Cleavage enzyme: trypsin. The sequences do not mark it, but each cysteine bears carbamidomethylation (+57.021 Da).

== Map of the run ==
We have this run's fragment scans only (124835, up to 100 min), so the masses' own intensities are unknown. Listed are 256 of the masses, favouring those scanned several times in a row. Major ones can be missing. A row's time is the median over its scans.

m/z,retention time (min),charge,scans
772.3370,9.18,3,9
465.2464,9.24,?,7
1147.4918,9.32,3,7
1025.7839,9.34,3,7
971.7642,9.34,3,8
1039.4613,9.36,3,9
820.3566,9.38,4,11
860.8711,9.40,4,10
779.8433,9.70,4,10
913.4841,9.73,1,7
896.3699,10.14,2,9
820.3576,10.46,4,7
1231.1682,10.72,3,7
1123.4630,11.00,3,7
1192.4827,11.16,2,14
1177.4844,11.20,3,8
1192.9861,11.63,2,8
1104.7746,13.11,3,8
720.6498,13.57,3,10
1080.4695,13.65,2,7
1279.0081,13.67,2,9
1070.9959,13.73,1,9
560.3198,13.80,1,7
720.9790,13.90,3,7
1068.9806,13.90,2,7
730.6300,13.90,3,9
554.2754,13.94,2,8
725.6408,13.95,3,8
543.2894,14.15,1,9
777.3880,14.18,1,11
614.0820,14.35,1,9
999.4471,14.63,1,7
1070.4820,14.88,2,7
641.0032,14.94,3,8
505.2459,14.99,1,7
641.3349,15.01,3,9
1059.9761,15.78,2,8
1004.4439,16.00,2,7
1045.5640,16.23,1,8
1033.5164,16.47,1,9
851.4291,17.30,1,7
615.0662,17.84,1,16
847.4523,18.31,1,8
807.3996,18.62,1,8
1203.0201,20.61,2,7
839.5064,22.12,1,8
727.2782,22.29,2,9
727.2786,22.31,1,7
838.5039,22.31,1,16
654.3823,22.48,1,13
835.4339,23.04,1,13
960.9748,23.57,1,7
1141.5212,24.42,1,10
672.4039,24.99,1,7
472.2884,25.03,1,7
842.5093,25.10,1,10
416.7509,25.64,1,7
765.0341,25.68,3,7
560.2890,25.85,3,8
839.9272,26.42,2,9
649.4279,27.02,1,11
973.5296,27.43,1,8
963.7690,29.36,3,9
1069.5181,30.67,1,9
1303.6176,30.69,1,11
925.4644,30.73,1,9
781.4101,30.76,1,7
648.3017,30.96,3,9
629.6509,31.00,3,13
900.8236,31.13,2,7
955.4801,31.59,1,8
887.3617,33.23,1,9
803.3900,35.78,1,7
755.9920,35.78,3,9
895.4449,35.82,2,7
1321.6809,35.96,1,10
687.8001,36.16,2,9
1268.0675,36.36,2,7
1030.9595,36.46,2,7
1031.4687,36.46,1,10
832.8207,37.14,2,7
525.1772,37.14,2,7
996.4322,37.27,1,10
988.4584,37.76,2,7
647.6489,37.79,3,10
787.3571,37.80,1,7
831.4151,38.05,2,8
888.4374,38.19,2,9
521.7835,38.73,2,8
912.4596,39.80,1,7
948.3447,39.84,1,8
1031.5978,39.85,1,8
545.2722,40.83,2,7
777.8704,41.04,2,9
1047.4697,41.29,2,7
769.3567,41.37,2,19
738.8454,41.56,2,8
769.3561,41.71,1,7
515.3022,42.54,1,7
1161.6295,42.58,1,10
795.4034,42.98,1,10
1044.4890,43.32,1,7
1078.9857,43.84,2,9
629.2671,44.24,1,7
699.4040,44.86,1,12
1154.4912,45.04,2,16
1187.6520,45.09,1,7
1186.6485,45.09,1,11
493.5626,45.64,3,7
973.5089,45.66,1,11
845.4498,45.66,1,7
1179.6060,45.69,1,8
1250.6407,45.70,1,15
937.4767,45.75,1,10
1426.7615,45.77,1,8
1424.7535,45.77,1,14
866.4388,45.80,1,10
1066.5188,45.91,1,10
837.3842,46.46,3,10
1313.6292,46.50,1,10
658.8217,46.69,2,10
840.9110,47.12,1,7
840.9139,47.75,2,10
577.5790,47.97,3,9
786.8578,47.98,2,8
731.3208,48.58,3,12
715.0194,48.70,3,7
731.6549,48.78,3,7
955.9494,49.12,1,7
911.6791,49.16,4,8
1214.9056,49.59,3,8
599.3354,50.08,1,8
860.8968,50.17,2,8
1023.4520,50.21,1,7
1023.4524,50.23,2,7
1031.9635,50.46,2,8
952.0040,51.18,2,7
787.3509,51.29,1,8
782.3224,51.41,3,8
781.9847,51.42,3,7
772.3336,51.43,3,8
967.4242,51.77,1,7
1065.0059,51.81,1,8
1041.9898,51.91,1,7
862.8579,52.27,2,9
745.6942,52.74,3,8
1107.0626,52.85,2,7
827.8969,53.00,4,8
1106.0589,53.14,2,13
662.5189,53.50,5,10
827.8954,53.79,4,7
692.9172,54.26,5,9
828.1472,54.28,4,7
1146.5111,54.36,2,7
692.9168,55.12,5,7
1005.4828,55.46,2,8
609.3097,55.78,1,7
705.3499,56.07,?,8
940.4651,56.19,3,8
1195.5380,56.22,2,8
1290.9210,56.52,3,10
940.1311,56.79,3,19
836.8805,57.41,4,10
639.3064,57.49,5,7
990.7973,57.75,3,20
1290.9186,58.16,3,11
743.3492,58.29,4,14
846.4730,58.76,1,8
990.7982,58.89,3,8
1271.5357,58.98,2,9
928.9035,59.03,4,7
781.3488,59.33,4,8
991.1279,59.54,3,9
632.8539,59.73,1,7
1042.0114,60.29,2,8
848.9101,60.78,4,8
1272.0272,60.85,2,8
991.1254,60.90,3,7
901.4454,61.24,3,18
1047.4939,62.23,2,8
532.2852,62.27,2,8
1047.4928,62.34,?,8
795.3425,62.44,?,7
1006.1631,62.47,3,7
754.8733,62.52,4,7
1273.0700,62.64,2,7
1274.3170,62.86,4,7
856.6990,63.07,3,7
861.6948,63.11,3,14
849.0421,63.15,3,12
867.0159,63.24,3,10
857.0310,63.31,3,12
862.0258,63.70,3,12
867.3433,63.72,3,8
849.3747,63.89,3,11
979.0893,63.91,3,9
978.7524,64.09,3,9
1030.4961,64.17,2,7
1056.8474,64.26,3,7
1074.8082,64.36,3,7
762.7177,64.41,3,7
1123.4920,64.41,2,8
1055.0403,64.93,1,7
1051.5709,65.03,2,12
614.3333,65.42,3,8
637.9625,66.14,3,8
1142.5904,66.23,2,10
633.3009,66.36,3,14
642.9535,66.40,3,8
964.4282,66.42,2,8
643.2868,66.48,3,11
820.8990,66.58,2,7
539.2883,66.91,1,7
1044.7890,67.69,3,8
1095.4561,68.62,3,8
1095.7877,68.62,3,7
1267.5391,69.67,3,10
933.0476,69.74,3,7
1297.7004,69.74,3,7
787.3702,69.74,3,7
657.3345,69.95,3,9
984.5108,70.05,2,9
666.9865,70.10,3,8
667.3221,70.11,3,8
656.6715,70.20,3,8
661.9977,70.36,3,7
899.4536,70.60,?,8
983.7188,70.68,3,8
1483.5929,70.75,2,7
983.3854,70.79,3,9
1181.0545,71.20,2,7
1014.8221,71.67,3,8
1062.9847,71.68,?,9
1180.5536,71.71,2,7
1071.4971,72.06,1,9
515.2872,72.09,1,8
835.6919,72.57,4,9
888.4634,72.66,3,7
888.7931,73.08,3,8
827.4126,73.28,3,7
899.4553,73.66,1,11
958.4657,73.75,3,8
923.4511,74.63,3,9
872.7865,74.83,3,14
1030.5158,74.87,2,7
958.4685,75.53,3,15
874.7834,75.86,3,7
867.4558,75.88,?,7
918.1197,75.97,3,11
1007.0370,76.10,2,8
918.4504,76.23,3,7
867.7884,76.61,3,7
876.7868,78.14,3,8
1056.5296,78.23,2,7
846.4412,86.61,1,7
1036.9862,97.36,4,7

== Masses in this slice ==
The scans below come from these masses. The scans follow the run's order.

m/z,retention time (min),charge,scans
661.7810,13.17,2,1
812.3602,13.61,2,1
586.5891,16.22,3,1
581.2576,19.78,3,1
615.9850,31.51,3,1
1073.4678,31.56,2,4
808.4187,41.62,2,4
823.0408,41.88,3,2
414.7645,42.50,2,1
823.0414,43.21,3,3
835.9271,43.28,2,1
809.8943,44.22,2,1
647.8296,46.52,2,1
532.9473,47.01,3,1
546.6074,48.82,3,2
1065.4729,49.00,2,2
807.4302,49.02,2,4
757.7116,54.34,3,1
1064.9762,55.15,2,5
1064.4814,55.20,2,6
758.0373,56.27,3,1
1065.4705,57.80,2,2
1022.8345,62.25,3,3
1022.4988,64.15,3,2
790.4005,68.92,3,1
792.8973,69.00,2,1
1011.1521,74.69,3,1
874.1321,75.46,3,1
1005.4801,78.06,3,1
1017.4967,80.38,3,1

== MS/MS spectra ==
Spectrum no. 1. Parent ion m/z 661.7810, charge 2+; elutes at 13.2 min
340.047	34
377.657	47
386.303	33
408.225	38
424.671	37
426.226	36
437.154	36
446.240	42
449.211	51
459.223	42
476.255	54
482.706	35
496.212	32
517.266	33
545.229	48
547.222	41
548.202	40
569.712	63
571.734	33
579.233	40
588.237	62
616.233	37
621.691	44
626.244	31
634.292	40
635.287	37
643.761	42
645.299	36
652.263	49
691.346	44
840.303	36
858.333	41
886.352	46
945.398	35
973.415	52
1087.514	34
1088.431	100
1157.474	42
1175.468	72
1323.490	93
Ions assigned: y9+ at 973.415 | y10+ +N(deam) at 1088.431 | y11+ +S at 1175.468 | y11++ at 588.237 | y11-H2O+ at 1157.474 | y11-H2O++ at 579.233
Sequence: FSN(deam)SSSSN(deam)EFSK, low, 40%

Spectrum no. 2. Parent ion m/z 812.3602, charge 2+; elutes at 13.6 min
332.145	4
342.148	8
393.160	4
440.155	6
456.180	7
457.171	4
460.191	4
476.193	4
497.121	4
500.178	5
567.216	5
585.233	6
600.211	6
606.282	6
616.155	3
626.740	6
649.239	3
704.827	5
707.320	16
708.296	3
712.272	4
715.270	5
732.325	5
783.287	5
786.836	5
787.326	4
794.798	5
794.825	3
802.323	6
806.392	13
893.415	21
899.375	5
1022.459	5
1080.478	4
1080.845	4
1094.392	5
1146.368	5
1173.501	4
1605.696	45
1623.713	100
Ions assigned: y5+ at 606.282 | y6+ +T at 707.320 | y7+ +V at 806.392 | y8+ +S at 893.415 | y9+ +E at 1022.459 | y13++ at 704.827 | y3-NH3+ at 332.145 | b5-H2O+ at 456.180 | b5-NH3+ at 457.171 | b6-NH3+ at 585.233 | b9-H2O+ at 899.375 | precursor+ at 1623.713
Sequence: QSGNSQESVTEQDSK, fairly high, 90%

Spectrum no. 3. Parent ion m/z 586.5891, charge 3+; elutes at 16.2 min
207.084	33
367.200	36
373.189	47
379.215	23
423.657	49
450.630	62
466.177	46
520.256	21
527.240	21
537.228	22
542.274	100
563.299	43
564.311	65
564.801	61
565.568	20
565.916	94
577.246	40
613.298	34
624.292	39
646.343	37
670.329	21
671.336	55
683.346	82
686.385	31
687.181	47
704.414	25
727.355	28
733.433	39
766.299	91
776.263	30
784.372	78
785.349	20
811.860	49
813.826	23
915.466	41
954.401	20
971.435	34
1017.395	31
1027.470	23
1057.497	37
Ions assigned: y3+ +GFR at 379.215 | y4+ +Y at 542.274 | y5+ +A at 613.298 | y6+ +G at 670.329 | y7+ +G at 727.355 | y8+ +G at 784.372 | b8++ at 423.657 | y14-NH3++ at 624.292
Sequence: M(ox)SCVAHSGGAGGGAYGFR, fairly high, 90%

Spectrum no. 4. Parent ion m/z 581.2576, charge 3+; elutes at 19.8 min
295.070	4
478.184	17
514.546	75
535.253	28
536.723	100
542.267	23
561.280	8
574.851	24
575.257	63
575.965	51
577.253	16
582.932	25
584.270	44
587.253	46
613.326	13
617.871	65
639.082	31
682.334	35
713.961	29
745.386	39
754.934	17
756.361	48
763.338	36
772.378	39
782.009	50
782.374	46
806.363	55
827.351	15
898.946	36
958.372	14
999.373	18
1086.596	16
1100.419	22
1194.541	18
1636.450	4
Ions assigned: y4+ at 542.267 | y5+ +A at 613.326 | y15++ at 682.334 | b4+ at 478.184 | b12++ at 536.723 | precursor-H2O+++ at 575.257
Sequence: MSCVAHSGGAGGGAYGFR, fairly high, 90%

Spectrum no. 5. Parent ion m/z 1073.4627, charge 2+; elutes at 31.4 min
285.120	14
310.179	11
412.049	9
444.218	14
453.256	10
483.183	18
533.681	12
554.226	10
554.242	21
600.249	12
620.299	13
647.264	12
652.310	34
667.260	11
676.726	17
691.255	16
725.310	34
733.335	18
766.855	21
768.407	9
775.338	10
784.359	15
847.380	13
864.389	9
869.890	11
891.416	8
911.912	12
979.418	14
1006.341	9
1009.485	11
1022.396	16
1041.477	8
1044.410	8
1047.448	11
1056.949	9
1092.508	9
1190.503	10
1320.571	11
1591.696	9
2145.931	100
Ions assigned: y2+ +YK at 310.179 | y4+ +ED at 554.242 | y8+ at 1009.485 | y16++ at 979.418 | b6+ at 647.264 | y7-NH3+ at 864.389
Sequence: TSQNSELN(deam)N(deam)M(ox)QDLVEDYK, very low, 35%; else TSQNSELNN(deam)M(ox)QDLVEDYK at M+1, very low, 10%

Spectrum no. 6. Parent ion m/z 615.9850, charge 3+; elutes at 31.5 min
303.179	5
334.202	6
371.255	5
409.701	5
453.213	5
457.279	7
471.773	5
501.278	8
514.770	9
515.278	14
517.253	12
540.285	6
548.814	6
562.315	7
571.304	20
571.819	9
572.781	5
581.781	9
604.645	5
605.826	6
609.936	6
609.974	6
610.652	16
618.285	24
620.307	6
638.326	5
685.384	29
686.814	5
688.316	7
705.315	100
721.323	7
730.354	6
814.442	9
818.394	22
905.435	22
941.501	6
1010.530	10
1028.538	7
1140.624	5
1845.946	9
Ions assigned: y2+ +QR at 303.179 | y5+ +DAE at 618.285 | y6+ +S at 705.315 | y7+ +I at 818.394 | y7++ at 409.701 | y8+ +S at 905.435 | y8++ at 453.213 | y9++ +Q at 517.253 | b4+ at 457.279 | b6+ +N(deam)L at 685.384 | b8+ +QQ at 941.501 | b9+ +S at 1028.538 | b9++ at 514.770 | b10++ +I at 571.304 | y12-NH3++ at 686.814 | b9-H2O+ at 1010.530 | b10-H2O++ at 562.315 | b11-H2O++ at 605.826 | precursor-H2O+++ at 609.974
Sequence: KQISN(deam)LQQSISDAEQR, fairly high, 85%; else KQ(deam)ISNLQQSISDAEQR, very low, 10%
Too few site-determining ions to place the modification firmly.

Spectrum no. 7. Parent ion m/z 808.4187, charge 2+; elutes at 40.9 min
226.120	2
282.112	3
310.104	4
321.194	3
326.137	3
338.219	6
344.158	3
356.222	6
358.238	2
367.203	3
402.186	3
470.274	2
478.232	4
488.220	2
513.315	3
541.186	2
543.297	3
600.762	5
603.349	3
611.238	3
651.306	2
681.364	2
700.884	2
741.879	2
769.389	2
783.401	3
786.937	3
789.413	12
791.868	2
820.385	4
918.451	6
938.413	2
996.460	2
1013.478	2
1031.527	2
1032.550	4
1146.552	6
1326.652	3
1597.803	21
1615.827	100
Ions assigned: y7+ at 789.413 | y8+ +E at 918.451 | y9+ +L at 1031.527 | y10+ +D at 1146.552 | b4+ at 470.274 | b2-NH3+ at 226.120 | b3-H2O+ at 338.219 | b6-NH3+ at 681.364 | precursor+ at 1615.827
Sequence: NKLNDLEEALQ(deam)Q(deam)AK, medium, 75%

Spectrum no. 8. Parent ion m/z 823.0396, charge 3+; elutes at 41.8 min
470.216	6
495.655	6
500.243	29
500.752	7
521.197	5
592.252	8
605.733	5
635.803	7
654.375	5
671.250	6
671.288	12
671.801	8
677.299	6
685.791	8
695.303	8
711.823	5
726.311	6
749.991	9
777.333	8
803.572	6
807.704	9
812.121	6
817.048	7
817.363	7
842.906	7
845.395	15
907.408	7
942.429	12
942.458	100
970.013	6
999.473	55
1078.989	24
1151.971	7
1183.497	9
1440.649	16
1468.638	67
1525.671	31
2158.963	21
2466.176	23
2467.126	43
Ions assigned: y8+ at 845.395 | y9+ +P at 942.458 | y10+ +G at 999.473 | y10++ at 500.243 | y20++ at 1078.989 | b10+ at 1183.497 | b10++ at 592.252 | b12+ +WV at 1468.638 | b13+ +G at 1525.671 | b12-NH3++ at 726.311 | a12+ at 1440.649 | precursor-H2O+++ at 817.048 | precursor-NH3+++ at 817.363 | precursor+ at 2467.126
Sequence: YFEN(deam)GKDVNDWVGPPNDN(deam)GVTK, low, 45%; else YFENGKDVN(deam)DWVGPPNDN(deam)GVTK, very low, 5%; else YFEN(deam)GKDVNDWVGPPN(deam)DNGVTK, very low, 5%
Too few site-determining ions to place the modification firmly.

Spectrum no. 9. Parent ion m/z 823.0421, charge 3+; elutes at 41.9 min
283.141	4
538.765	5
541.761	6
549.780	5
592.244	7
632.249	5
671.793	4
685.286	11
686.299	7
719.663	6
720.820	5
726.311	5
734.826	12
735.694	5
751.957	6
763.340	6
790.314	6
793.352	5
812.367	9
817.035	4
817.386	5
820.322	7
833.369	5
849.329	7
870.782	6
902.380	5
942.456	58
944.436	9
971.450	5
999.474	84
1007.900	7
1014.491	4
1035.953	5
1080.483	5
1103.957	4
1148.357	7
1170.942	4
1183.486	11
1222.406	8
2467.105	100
Ions assigned: y9+ at 942.456 | y10+ +G at 999.474 | y11++ +V at 549.780 | y20+++ at 719.663 | b10+ at 1183.486 | b10++ at 592.244 | b11++ +W at 685.286 | b12++ +V at 734.826 | b13++ +G at 763.340 | b12-NH3++ at 726.311 | a2+ at 283.141 | precursor-H2O+++ at 817.035 | precursor+ at 2467.105
Sequence: YFEN(deam)GKDVNDWVGPPNDN(deam)GVTK, low, 40%; else YFENGKDVN(deam)DWVGPPNDN(deam)GVTK, very low, 10%; else YFEN(deam)GKDVNDWVGPPN(deam)DNGVTK, very low, 5%
Too few site-determining ions to place the modification firmly.

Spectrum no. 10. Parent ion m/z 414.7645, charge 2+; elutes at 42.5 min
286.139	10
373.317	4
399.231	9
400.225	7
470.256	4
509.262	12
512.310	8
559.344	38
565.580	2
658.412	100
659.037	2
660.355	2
Ions assigned: y5+ at 559.344 | y6+ +V at 658.412 | b4+ at 399.231 | b5+ +I at 512.310
Sequence: GIVEIAVK, low, 50%; else GLVELAVK, low, 50%
The I/L forms fit the peaks equally well.

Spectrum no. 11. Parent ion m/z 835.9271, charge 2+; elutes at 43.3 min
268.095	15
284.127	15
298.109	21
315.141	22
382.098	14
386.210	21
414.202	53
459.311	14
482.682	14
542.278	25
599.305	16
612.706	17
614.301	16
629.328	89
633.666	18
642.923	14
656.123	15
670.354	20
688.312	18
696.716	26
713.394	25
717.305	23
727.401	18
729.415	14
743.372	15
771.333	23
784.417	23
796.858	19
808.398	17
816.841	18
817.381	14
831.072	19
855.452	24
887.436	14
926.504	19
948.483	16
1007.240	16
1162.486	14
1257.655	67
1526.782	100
Ions assigned: y7+ at 727.401 | y8+ +G at 784.417 | y9+ +A at 855.452 | y10+ +A at 926.504 | y13+ +PSF at 1257.655 | y13++ at 629.328 | y16+ +P(ox)GV at 1526.782 | b5+ at 414.202 | b10+ at 887.436 | y14-NH3++ at 670.354
Sequence: GSP(ox)GVPSFAAGPPISEGK, very low, 35%

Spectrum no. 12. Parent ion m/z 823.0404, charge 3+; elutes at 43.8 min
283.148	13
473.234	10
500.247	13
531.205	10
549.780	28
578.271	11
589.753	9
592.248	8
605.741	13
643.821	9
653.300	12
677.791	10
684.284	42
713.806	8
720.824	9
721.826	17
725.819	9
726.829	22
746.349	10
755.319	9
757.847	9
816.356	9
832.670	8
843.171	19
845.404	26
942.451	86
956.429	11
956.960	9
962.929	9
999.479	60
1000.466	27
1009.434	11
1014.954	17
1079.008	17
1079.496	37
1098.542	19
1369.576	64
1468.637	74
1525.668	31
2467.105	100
Ions assigned: y8+ at 845.404 | y9+ +P at 942.451 | y10+ +G at 999.479 | y10++ at 500.247 | y11+ +V at 1098.542 | y11++ at 549.780 | y18++ at 956.960 | y20++ +EN(deam) at 1079.008 | b10++ at 592.248 | b11+ +W at 1369.576 | b12+ +V at 1468.637 | b13+ +G at 1525.668 | b12-H2O++ at 725.819 | a2+ at 283.148 | precursor+ at 2467.105
Sequence: YFEN(deam)GKDVNDWVGPPNDN(deam)GVTK, medium, 75%; else YFEN(deam)GKDVNDWVGPPN(deam)DNGVTK, very low, 10%
Too few site-determining ions to place the modification firmly.

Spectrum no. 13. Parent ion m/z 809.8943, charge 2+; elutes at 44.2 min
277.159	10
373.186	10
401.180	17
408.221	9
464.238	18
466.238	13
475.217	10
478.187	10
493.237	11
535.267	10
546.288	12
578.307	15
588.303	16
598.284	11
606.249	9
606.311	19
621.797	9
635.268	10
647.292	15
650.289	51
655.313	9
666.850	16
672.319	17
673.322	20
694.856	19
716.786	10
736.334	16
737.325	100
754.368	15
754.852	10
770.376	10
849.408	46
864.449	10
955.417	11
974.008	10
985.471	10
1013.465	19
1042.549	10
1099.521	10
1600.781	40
Ions assigned: y5+ at 535.267 | y6+ +N(deam) at 650.289 | y7+ +S at 737.325 | y9+ +YL at 1013.465 | b2+ +LY at 277.159 | b5+ +TVE at 606.311 | y7-CH4SO+ at 673.322 | b5-H2O+ at 588.303 | b7-H2O+ at 864.449
Sequence: LYTVEYLSN(deam)M(ox)VGGR, medium, 80%

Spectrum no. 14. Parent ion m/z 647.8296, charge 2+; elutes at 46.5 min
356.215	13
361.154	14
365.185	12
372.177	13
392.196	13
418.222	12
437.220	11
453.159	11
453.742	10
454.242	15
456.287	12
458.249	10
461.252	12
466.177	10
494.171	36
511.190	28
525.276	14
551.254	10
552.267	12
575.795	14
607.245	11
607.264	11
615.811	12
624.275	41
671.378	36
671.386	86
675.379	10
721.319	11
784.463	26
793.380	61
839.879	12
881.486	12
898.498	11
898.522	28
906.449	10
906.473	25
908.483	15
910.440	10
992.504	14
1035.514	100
Ions assigned: y3+ +WQK at 461.252 | y5+ +PL at 671.386 | y6+ +L at 784.463 | y7+ +N at 898.522 | b5+ at 511.190 | b6+ +L at 624.275 | b7+ +P at 721.319 | y7-NH3+ at 881.486 | b5-NH3+ at 494.171 | b6-NH3+ at 607.245
Sequence: N(-nh3)NGQNLPLWQK, very low, 25%; else NN(-nh3)GQNLPLWQK, very low, 25%; else NNGQ(-nh3)NLPLWQK, very low, 15%; else NNGQN(-nh3)LPLWQK, very low, 10%
Too few site-determining ions to place the modification firmly.

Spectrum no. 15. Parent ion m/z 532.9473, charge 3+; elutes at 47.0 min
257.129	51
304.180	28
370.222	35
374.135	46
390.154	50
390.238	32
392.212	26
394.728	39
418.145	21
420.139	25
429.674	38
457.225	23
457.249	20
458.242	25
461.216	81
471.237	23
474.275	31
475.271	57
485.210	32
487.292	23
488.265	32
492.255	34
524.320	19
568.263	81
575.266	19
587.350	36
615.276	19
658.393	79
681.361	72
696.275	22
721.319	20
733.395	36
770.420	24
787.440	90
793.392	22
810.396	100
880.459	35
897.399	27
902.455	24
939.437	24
Ions assigned: y4+ at 474.275 | y5+ +L at 587.350 | y6+ +A at 658.393 | y7+ +E at 787.440 | b5+ at 568.263 | b6+ +L at 681.361 | b7+ +E at 810.396 | b8+ +E at 939.437 | y4-NH3+ at 457.249 | b8-H2O++ at 461.216
Sequence: N(-nh3)KLNDLEEALQQAK, very low, 20%; else NKLN(-nh3)DLEEALQQAK, very low, 20%
Too few site-determining ions to place the modification firmly.

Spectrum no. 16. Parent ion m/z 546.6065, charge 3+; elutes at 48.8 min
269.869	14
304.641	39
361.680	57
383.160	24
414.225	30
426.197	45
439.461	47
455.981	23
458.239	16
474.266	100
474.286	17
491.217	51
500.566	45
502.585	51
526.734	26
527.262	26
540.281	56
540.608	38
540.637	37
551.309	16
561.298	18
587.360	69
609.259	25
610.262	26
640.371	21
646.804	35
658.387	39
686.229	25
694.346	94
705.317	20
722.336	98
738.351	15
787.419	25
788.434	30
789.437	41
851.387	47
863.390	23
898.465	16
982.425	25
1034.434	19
Ions assigned: y4+ at 474.266 | y5+ +L at 587.360 | y6+ +A at 658.387 | y7+ +E at 787.419 | b5+ at 609.259 | b6+ +L at 722.336 | b6++ at 361.680 | b7+ +E at 851.387 | b7++ at 426.197 | b11++ at 646.804 | y8-H2O+ at 898.465 | b6-NH3+ at 705.317 | b9-NH3+ at 1034.434 | a6+ at 694.346 | precursor-H2O+++ at 540.608
Sequence: NKLNDLEEALQQAK and an aluminium ion in place of three protons (+23.958 Da), position not fixed by the fragments, fairly high, 90%

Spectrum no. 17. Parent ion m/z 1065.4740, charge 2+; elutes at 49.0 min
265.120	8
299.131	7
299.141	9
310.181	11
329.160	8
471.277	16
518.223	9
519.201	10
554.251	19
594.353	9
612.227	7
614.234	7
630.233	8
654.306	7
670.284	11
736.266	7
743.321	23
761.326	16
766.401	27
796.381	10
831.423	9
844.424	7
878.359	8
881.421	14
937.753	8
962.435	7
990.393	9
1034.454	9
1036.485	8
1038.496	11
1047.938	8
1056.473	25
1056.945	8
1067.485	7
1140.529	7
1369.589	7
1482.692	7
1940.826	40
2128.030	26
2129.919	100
Ions assigned: y2+ +YK at 310.181 | y4+ +ED at 554.251 | y6+ +LV at 766.401 | y7+ +D at 881.421 | y9+ +MQ at 1140.529 | y11+ +NN(deam) at 1369.589 | y12+ +L at 1482.692 | b5+ at 519.201 | b7+ +EL at 761.326 | b9+ +NN(deam) at 990.393 | y16-H2O++ at 962.435 | b3-H2O+ at 299.131 | b6-H2O+ at 630.233 | b7-H2O+ at 743.321 | precursor-H2O++ at 1056.473 | precursor-NH3++ at 1056.945 | precursor+ at 2129.919
Sequence: TSQN(deam)SELNN(deam)MQDLVEDYK, medium, 65%; else TSQN(deam)SELN(deam)NMQDLVEDYK, very low, 15%; else TSQNSELN(deam)NMQDLVEDYK at M+1, very low, 5%

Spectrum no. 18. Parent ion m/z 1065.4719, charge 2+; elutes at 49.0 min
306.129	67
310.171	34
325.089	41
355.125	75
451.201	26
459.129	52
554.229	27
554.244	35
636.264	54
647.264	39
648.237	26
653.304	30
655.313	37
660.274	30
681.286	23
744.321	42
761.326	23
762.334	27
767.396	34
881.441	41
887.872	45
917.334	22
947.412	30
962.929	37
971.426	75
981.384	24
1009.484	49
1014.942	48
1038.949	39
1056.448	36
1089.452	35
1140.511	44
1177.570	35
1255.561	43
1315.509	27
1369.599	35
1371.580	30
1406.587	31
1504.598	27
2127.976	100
Ions assigned: y2+ +YK at 310.171 | y4+ +ED at 554.244 | y5+ +V at 653.304 | y7+ +DL at 881.441 | y8+ +Q at 1009.484 | y9+ +M at 1140.511 | y10+ +N(deam) at 1255.561 | y11+ +N at 1369.599 | y16++ at 971.426 | y17++ +S at 1014.942 | b6+ at 648.237 | b7+ +L at 761.326 | precursor-H2O++ at 1056.448
Sequence: TSQN(deam)SELNN(deam)MQDLVEDYK, medium, 65%; else TSQ(deam)NSELNN(deam)MQDLVEDYK, very low, 20%; else TSQNSELNN(deam)MQDLVEDYK at M+1, very low, 10%

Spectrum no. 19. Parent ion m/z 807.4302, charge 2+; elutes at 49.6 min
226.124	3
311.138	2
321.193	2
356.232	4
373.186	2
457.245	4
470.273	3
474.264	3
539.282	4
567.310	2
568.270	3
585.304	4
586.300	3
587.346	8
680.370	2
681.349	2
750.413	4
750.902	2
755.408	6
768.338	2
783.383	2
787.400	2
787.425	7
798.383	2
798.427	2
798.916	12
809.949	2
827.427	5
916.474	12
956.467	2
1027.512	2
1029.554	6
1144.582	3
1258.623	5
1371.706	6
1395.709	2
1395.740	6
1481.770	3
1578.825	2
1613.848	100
Relative to scan 16, this peptide measures about 23.95 Da lighter. The peaks in common include that scan's y4+, y5+ and y7+. Moved by the same mass: that scan's b5+ to 585.304, b7+ to 827.427.
Ions assigned: y4+ at 474.264 | y5+ +L at 587.346 | y7+ +EA at 787.425 | y8+ +E at 916.474 | y9+ +L at 1029.554 | y10+ +D at 1144.582 | y11+ +N at 1258.623 | y12+ +L at 1371.706 | y13++ +K at 750.413 | b3+ +NKL at 356.232 | b4+ +N at 470.273 | b5+ +D at 585.304 | b7+ +LE at 827.427 | b8+ +E at 956.467 | b9+ +A at 1027.512 | y4-NH3+ at 457.245 | y13-H2O+ at 1481.770 | b5-NH3+ at 568.270 | b6-H2O+ at 680.370 | b6-NH3+ at 681.349 | precursor-H2O++ at 798.427 | precursor-NH3++ at 798.916 | precursor+ at 1613.848
Sequence: NKLNDLEEALQQAK, high, 99%

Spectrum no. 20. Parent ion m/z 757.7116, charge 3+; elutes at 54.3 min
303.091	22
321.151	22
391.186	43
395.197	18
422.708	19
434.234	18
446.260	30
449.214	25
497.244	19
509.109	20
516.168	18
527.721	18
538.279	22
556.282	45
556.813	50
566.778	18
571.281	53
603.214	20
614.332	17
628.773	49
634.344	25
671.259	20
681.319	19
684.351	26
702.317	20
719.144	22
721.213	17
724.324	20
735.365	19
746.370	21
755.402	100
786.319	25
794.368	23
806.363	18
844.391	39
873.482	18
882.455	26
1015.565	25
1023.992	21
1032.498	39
Ions assigned: y5+ at 571.281 | y7+ +AI at 755.402 | y9+ +FI at 1015.565 | y10++ +P at 556.813 | y11++ +D at 614.332 | b5+ at 556.282 | b8+ +SNS at 844.391 | b8++ at 422.708 | b12++ at 628.773 | b13++ +F at 702.317 | b15++ +IA at 794.368 | b5-H2O+ at 538.279 | b9-H2O++ at 449.214
Sequence: AHFSISNSAEDPFIAIHAESK, fairly high, 90%

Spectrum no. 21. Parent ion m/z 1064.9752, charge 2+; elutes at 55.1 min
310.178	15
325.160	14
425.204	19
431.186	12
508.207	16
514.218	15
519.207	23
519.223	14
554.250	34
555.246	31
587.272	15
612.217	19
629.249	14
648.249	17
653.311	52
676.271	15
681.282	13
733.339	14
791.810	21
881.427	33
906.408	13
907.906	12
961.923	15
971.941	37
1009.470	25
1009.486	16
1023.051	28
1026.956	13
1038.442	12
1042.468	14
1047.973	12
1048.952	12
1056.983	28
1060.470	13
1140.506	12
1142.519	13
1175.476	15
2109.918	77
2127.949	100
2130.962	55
Ions assigned: y2+ +YK at 310.178 | y3+ +D at 425.204 | y4+ +E at 554.250 | y5+ +V at 653.311 | y7+ +DL at 881.427 | y8+ +Q at 1009.486 | y9+ +M at 1140.506 | y15++ at 906.408 | b5+ at 519.207 | b6+ +E at 648.249 | y16-H2O++ at 961.923
Sequence: TSQ(deam)NSELNNMQDLVEDYK, very low, 20%; else TSQNSELN(deam)NMQDLVEDYK, very low, 20%; else TSQN(deam)SELNNMQDLVEDYK, very low, 20%; else TSQNSELNNMQDLVEDYK at M+1, very low, 10%

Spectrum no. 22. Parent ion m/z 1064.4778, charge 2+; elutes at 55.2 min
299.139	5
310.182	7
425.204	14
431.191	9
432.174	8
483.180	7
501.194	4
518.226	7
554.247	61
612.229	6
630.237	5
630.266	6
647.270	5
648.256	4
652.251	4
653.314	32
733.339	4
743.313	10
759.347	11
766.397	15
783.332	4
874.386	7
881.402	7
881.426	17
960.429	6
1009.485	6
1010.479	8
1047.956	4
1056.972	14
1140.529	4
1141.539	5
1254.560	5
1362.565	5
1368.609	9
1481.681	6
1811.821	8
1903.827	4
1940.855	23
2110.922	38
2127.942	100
Ions assigned: y2+ +YK at 310.182 | y3+ +D at 425.204 | y4+ +E at 554.247 | y5+ +V at 653.314 | y6+ +L at 766.397 | y7+ +D at 881.426 | y8+ +Q at 1009.485 | y9+ +M at 1140.529 | y10+ +N at 1254.560 | y11+ +N at 1368.609 | y12+ +L at 1481.681 | y15+ +NSE at 1811.821 | b4+ at 431.191 | b5+ +S at 518.226 | b6+ +E at 647.270 | b8+ +LN at 874.386 | b12+ at 1362.565 | b3-H2O+ at 299.139 | b5-NH3+ at 501.194 | b6-NH3+ at 630.237 | b7-NH3+ at 743.313 | precursor+ at 2127.942 | y9+ isotope at 1141.539
Sequence: TSQNSELNNMQDLVEDYK, high, 99%

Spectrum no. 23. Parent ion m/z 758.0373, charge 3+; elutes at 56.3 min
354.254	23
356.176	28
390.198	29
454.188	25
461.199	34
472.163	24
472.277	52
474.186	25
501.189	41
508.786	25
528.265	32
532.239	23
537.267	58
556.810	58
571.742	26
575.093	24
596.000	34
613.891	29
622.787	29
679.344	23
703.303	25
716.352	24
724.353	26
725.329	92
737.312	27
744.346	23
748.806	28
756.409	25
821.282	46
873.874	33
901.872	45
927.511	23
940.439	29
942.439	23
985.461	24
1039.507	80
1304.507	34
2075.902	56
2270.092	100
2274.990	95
Ions assigned: none made
Sequence: none found

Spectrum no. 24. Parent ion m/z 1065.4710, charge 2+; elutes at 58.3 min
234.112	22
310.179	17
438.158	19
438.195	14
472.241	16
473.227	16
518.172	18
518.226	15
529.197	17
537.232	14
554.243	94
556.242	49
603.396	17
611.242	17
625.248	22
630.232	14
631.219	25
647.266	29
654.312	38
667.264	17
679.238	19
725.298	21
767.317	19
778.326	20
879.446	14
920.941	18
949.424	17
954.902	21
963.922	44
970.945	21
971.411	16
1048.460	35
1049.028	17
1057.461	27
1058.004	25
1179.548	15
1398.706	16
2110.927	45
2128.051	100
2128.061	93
Ions assigned: y2+ +YK at 310.179 | y4+ +ED at 554.243 | y16++ at 970.945 | b5+ at 518.226 | b6+ +E at 647.266 | y4-NH3+ at 537.232 | b6-NH3+ at 630.232 | b9-H2O+ at 971.411
Sequence: TSQNSELNN(deam)MQDLVEDYK at M+1, very low, 20%; else TSQNSELN(deam)NMQDLVEDYK at M+1, very low, 10%

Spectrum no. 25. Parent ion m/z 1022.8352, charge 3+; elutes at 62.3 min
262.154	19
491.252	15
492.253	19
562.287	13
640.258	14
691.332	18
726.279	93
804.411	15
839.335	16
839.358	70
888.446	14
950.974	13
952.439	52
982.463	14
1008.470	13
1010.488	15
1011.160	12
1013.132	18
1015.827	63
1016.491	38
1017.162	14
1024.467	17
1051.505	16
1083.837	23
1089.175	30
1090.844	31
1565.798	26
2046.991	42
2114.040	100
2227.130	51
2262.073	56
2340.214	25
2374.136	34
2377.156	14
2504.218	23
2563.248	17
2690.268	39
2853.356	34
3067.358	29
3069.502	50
Ions assigned: y2+ +SR at 262.154 | y6+ at 726.279 | y7+ +L at 839.358 | y8+ +I at 952.439 | y9+ +V at 1051.505 | y18+ at 2046.991 | y20+ +SQ at 2262.073 | y22+ +EI at 2504.218 | y24+ +DA at 2690.268 | y25+ +Y at 2853.356 | b4+ at 491.252 | b5+ +A at 562.287 | b6+ +E at 691.332 | b7+ +I at 804.411 | b17++ at 950.974 | b19+ +NV at 2114.040 | b20+ +I at 2227.130 | b21+ +L at 2340.214 | y8-CH4SO+ at 888.446 | b14-H2O+ at 1565.798 | precursor-H2O+++ at 1016.491
Sequence: VLYDAEISQIHQSVTDTNVILSM(ox)DN(deam)SR at M+1, fairly high, 85%

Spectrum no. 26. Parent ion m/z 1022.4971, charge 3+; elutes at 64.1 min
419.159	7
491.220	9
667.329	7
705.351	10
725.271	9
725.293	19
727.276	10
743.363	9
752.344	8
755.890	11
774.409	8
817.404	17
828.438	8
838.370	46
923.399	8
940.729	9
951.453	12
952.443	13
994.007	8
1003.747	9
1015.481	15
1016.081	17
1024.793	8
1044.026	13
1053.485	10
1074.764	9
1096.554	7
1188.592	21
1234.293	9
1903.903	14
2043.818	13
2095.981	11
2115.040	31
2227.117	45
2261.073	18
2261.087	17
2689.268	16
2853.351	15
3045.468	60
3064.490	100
Ions assigned: y4+ at 491.220 | y6+ +SM(ox) at 725.293 | y7+ +L at 838.370 | y8+ +I at 951.453 | b13++ at 743.363 | b19+ at 2115.040 | y18-NH3++ at 1015.481
Sequence: VLYDAEISQIHQ(deam)SVTDTNVILSM(ox)DNSR, very low, 15%; else VLYDAEISQ(deam)IHQSVTDTNVILSM(ox)DNSR, very low, 15%; else VLYDAEISQIHQSVTDTNVILSM(ox)DNSR at M+1, very low, 10%

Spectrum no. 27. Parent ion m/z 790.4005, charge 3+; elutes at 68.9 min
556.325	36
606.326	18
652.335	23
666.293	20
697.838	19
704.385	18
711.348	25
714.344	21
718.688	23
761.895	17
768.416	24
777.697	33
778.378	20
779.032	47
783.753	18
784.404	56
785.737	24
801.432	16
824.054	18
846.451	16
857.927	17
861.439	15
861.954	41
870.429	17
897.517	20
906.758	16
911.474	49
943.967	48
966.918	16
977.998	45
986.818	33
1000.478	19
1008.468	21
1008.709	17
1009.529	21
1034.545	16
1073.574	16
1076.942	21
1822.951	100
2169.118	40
Ions assigned: none made
Sequence: unidentified

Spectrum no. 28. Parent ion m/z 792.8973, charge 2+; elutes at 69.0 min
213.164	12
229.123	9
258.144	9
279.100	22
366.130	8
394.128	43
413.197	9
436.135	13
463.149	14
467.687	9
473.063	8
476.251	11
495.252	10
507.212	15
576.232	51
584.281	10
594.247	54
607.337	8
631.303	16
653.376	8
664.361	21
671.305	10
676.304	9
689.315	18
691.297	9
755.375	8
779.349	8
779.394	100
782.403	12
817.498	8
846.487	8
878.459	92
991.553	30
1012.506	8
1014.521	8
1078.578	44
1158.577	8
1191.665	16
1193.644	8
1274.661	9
Ions assigned: y5+ at 607.337 | y6+ +G at 664.361 | y7+ +N(deam) at 779.394 | y8+ +V at 878.459 | y9+ +I at 991.553 | y10+ +S at 1078.578 | y11+ +L at 1191.665 | b2+ +DY at 279.100 | b3+ +D at 394.128 | b4+ +L at 507.212 | b5+ +S at 594.247 | y2-H2O+ at 258.144 | y4-H2O+ at 476.251 | b5-H2O+ at 576.232 | b6-H2O+ at 689.315 | a3+ at 366.130
Sequence: DYDLSIVN(deam)GLFAEK, high, 98%

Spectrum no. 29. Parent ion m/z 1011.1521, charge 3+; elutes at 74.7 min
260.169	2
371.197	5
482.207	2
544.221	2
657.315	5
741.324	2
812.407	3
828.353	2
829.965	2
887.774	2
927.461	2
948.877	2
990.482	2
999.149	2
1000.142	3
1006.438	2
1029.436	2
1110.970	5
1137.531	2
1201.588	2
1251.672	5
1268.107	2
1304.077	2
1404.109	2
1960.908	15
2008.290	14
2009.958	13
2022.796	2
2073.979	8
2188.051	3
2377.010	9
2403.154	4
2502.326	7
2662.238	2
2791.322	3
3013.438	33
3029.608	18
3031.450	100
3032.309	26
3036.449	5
Ions assigned: y17+ at 1960.908 | y18+ +I at 2073.979 | y20++ +SL at 1137.531 | y21++ +Q at 1201.588 | b3+ +QIE at 371.197 | b6-NH3+ at 741.324 | b7-NH3+ at 828.353 | precursor+ at 3031.450
Sequence: QIEQMQSLISDAEERGEQALQDAWQK, low, 60%

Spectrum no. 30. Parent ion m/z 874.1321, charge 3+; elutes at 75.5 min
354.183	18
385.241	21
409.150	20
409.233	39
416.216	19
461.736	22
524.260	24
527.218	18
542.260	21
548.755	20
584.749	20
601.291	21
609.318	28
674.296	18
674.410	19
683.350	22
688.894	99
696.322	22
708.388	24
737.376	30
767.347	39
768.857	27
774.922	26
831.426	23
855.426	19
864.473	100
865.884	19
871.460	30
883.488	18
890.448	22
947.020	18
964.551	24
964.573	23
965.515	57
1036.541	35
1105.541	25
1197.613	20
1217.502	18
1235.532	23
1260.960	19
Ions assigned: y3+ +PHR at 409.233 | y4+ +D at 524.260 | y8+ at 864.473 | y9+ +T at 965.515 | y10+ +A at 1036.541 | y15++ at 774.922 | b6-H2O+ at 609.318
Sequence: LISPESTVMLLEAQAATGGIIDPHR at M+1, medium, 75%; else LISPESTVMLLEAQ(deam)AATGGIIDPHR, very low, 5%
A deamidated peptide is hard to tell from a heavier isotope of the unmodified one.

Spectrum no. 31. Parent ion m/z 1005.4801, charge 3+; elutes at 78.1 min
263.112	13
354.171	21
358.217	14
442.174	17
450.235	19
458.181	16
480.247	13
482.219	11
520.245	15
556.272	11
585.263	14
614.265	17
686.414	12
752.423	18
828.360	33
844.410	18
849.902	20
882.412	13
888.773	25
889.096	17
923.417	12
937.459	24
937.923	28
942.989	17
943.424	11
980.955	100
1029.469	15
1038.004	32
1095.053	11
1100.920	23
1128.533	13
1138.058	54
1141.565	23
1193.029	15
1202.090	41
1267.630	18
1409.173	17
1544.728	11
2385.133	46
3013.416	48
Ions assigned: y8++ at 480.247 | y14++ at 844.410 | y16++ +DA at 937.459 | y17++ +S at 980.955 | b3+ +(pyro)-QIE at 354.171 | b4+ +Q at 482.219 | b7+ +MQS at 828.360 | b10+ +LIS at 1141.565 | y20-H2O++ at 1128.533 | y21-NH3+ at 2385.133 | b8-H2O+ at 923.417
Sequence: (pyro)-QIEQMQSLISDAEERGEQALQDAWQK, fairly high, 90%

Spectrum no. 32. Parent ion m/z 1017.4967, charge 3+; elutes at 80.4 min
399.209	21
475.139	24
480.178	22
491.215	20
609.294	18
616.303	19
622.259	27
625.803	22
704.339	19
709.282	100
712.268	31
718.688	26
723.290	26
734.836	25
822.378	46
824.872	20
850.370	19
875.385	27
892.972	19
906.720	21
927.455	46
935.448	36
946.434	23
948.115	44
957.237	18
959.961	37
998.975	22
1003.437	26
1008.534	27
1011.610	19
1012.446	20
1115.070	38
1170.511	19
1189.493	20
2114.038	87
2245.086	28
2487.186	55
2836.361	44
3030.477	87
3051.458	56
Ions assigned: y4+ at 491.215 | y5+ +M at 622.259 | y6+ +S at 709.282 | y7+ +L at 822.378 | y8+ +I at 935.448 | y11++ +TN(deam)V at 625.803 | y25+++ at 946.434
Sequence: VLYDAEISQIHQSVTDTN(deam)VILSMDNSR at M+1, very low, 35%; else VLYDAEISQIHQ(deam)SVTDTN(deam)VILSMDNSR, very low, 10%; else VLYDAEISQIHQ(deam)SVTDTNVILSMDNSR at M+1, very low, 5%; else VLYDAEISQ(deam)IHQSVTDTN(deam)VILSMDNSR, very low, 5%

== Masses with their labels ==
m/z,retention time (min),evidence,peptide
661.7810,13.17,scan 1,FSN(deam)SSSSN(deam)EFSK (only a guess)
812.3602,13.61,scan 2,QSGNSQESVTEQDSK
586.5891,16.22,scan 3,M(ox)SCVAHSGGAGGGAYGFR
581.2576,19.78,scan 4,MSCVAHSGGAGGGAYGFR
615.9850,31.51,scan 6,KQISN(deam)LQQSISDAEQR (site uncertain)
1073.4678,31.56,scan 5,TSQNSELN(deam)N(deam)M(ox)QDLVEDYK (only a guess)
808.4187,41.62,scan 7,NKLNDLEEALQ(deam)Q(deam)AK (uncertain)
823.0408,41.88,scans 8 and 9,YFEN(deam)GKDVNDWVGPPNDN(deam)GVTK (only a guess)
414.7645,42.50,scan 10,GIVEIAVK (I or L uncertain)
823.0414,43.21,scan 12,YFEN(deam)GKDVNDWVGPPNDN(deam)GVTK (site uncertain)
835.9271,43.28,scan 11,GSP(ox)GVPSFAAGPPISEGK (only a guess)
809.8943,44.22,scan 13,LYTVEYLSN(deam)M(ox)VGGR (uncertain)
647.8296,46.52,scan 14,N(-nh3)NGQNLPLWQK (only a guess)
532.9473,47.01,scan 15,N(-nh3)KLNDLEEALQQAK (only a guess)
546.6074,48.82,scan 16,NKLNDLEEALQQAK with an aluminium ion in place of three protons (+23.958 Da) (unlocalised)
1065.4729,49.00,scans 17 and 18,TSQN(deam)SELNN(deam)MQDLVEDYK (modification uncertain)
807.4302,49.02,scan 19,NKLNDLEEALQQAK
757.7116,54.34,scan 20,AHFSISNSAEDPFIAIHAESK
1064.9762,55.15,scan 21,TSQ(deam)NSELNNMQDLVEDYK (only a guess)
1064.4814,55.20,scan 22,TSQNSELNNMQDLVEDYK
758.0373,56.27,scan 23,unknown
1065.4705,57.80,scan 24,TSQNSELNN(deam)MQDLVEDYK at M+1 (only a guess)
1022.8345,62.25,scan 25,VLYDAEISQIHQSVTDTNVILSM(ox)DN(deam)SR at M+1
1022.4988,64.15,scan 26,VLYDAEISQIHQ(deam)SVTDTNVILSM(ox)DNSR (only a guess)
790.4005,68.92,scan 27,unknown
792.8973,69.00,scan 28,DYDLSIVN(deam)GLFAEK
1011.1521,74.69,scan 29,QIEQMQSLISDAEERGEQALQDAWQK (uncertain)
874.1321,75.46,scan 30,LISPESTVMLLEAQAATGGIIDPHR at M+1 (uncertain)
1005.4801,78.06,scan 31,(pyro)-QIEQMQSLISDAEERGEQALQDAWQK
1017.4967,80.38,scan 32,VLYDAEISQIHQSVTDTN(deam)VILSMDNSR at M+1 (only a guess)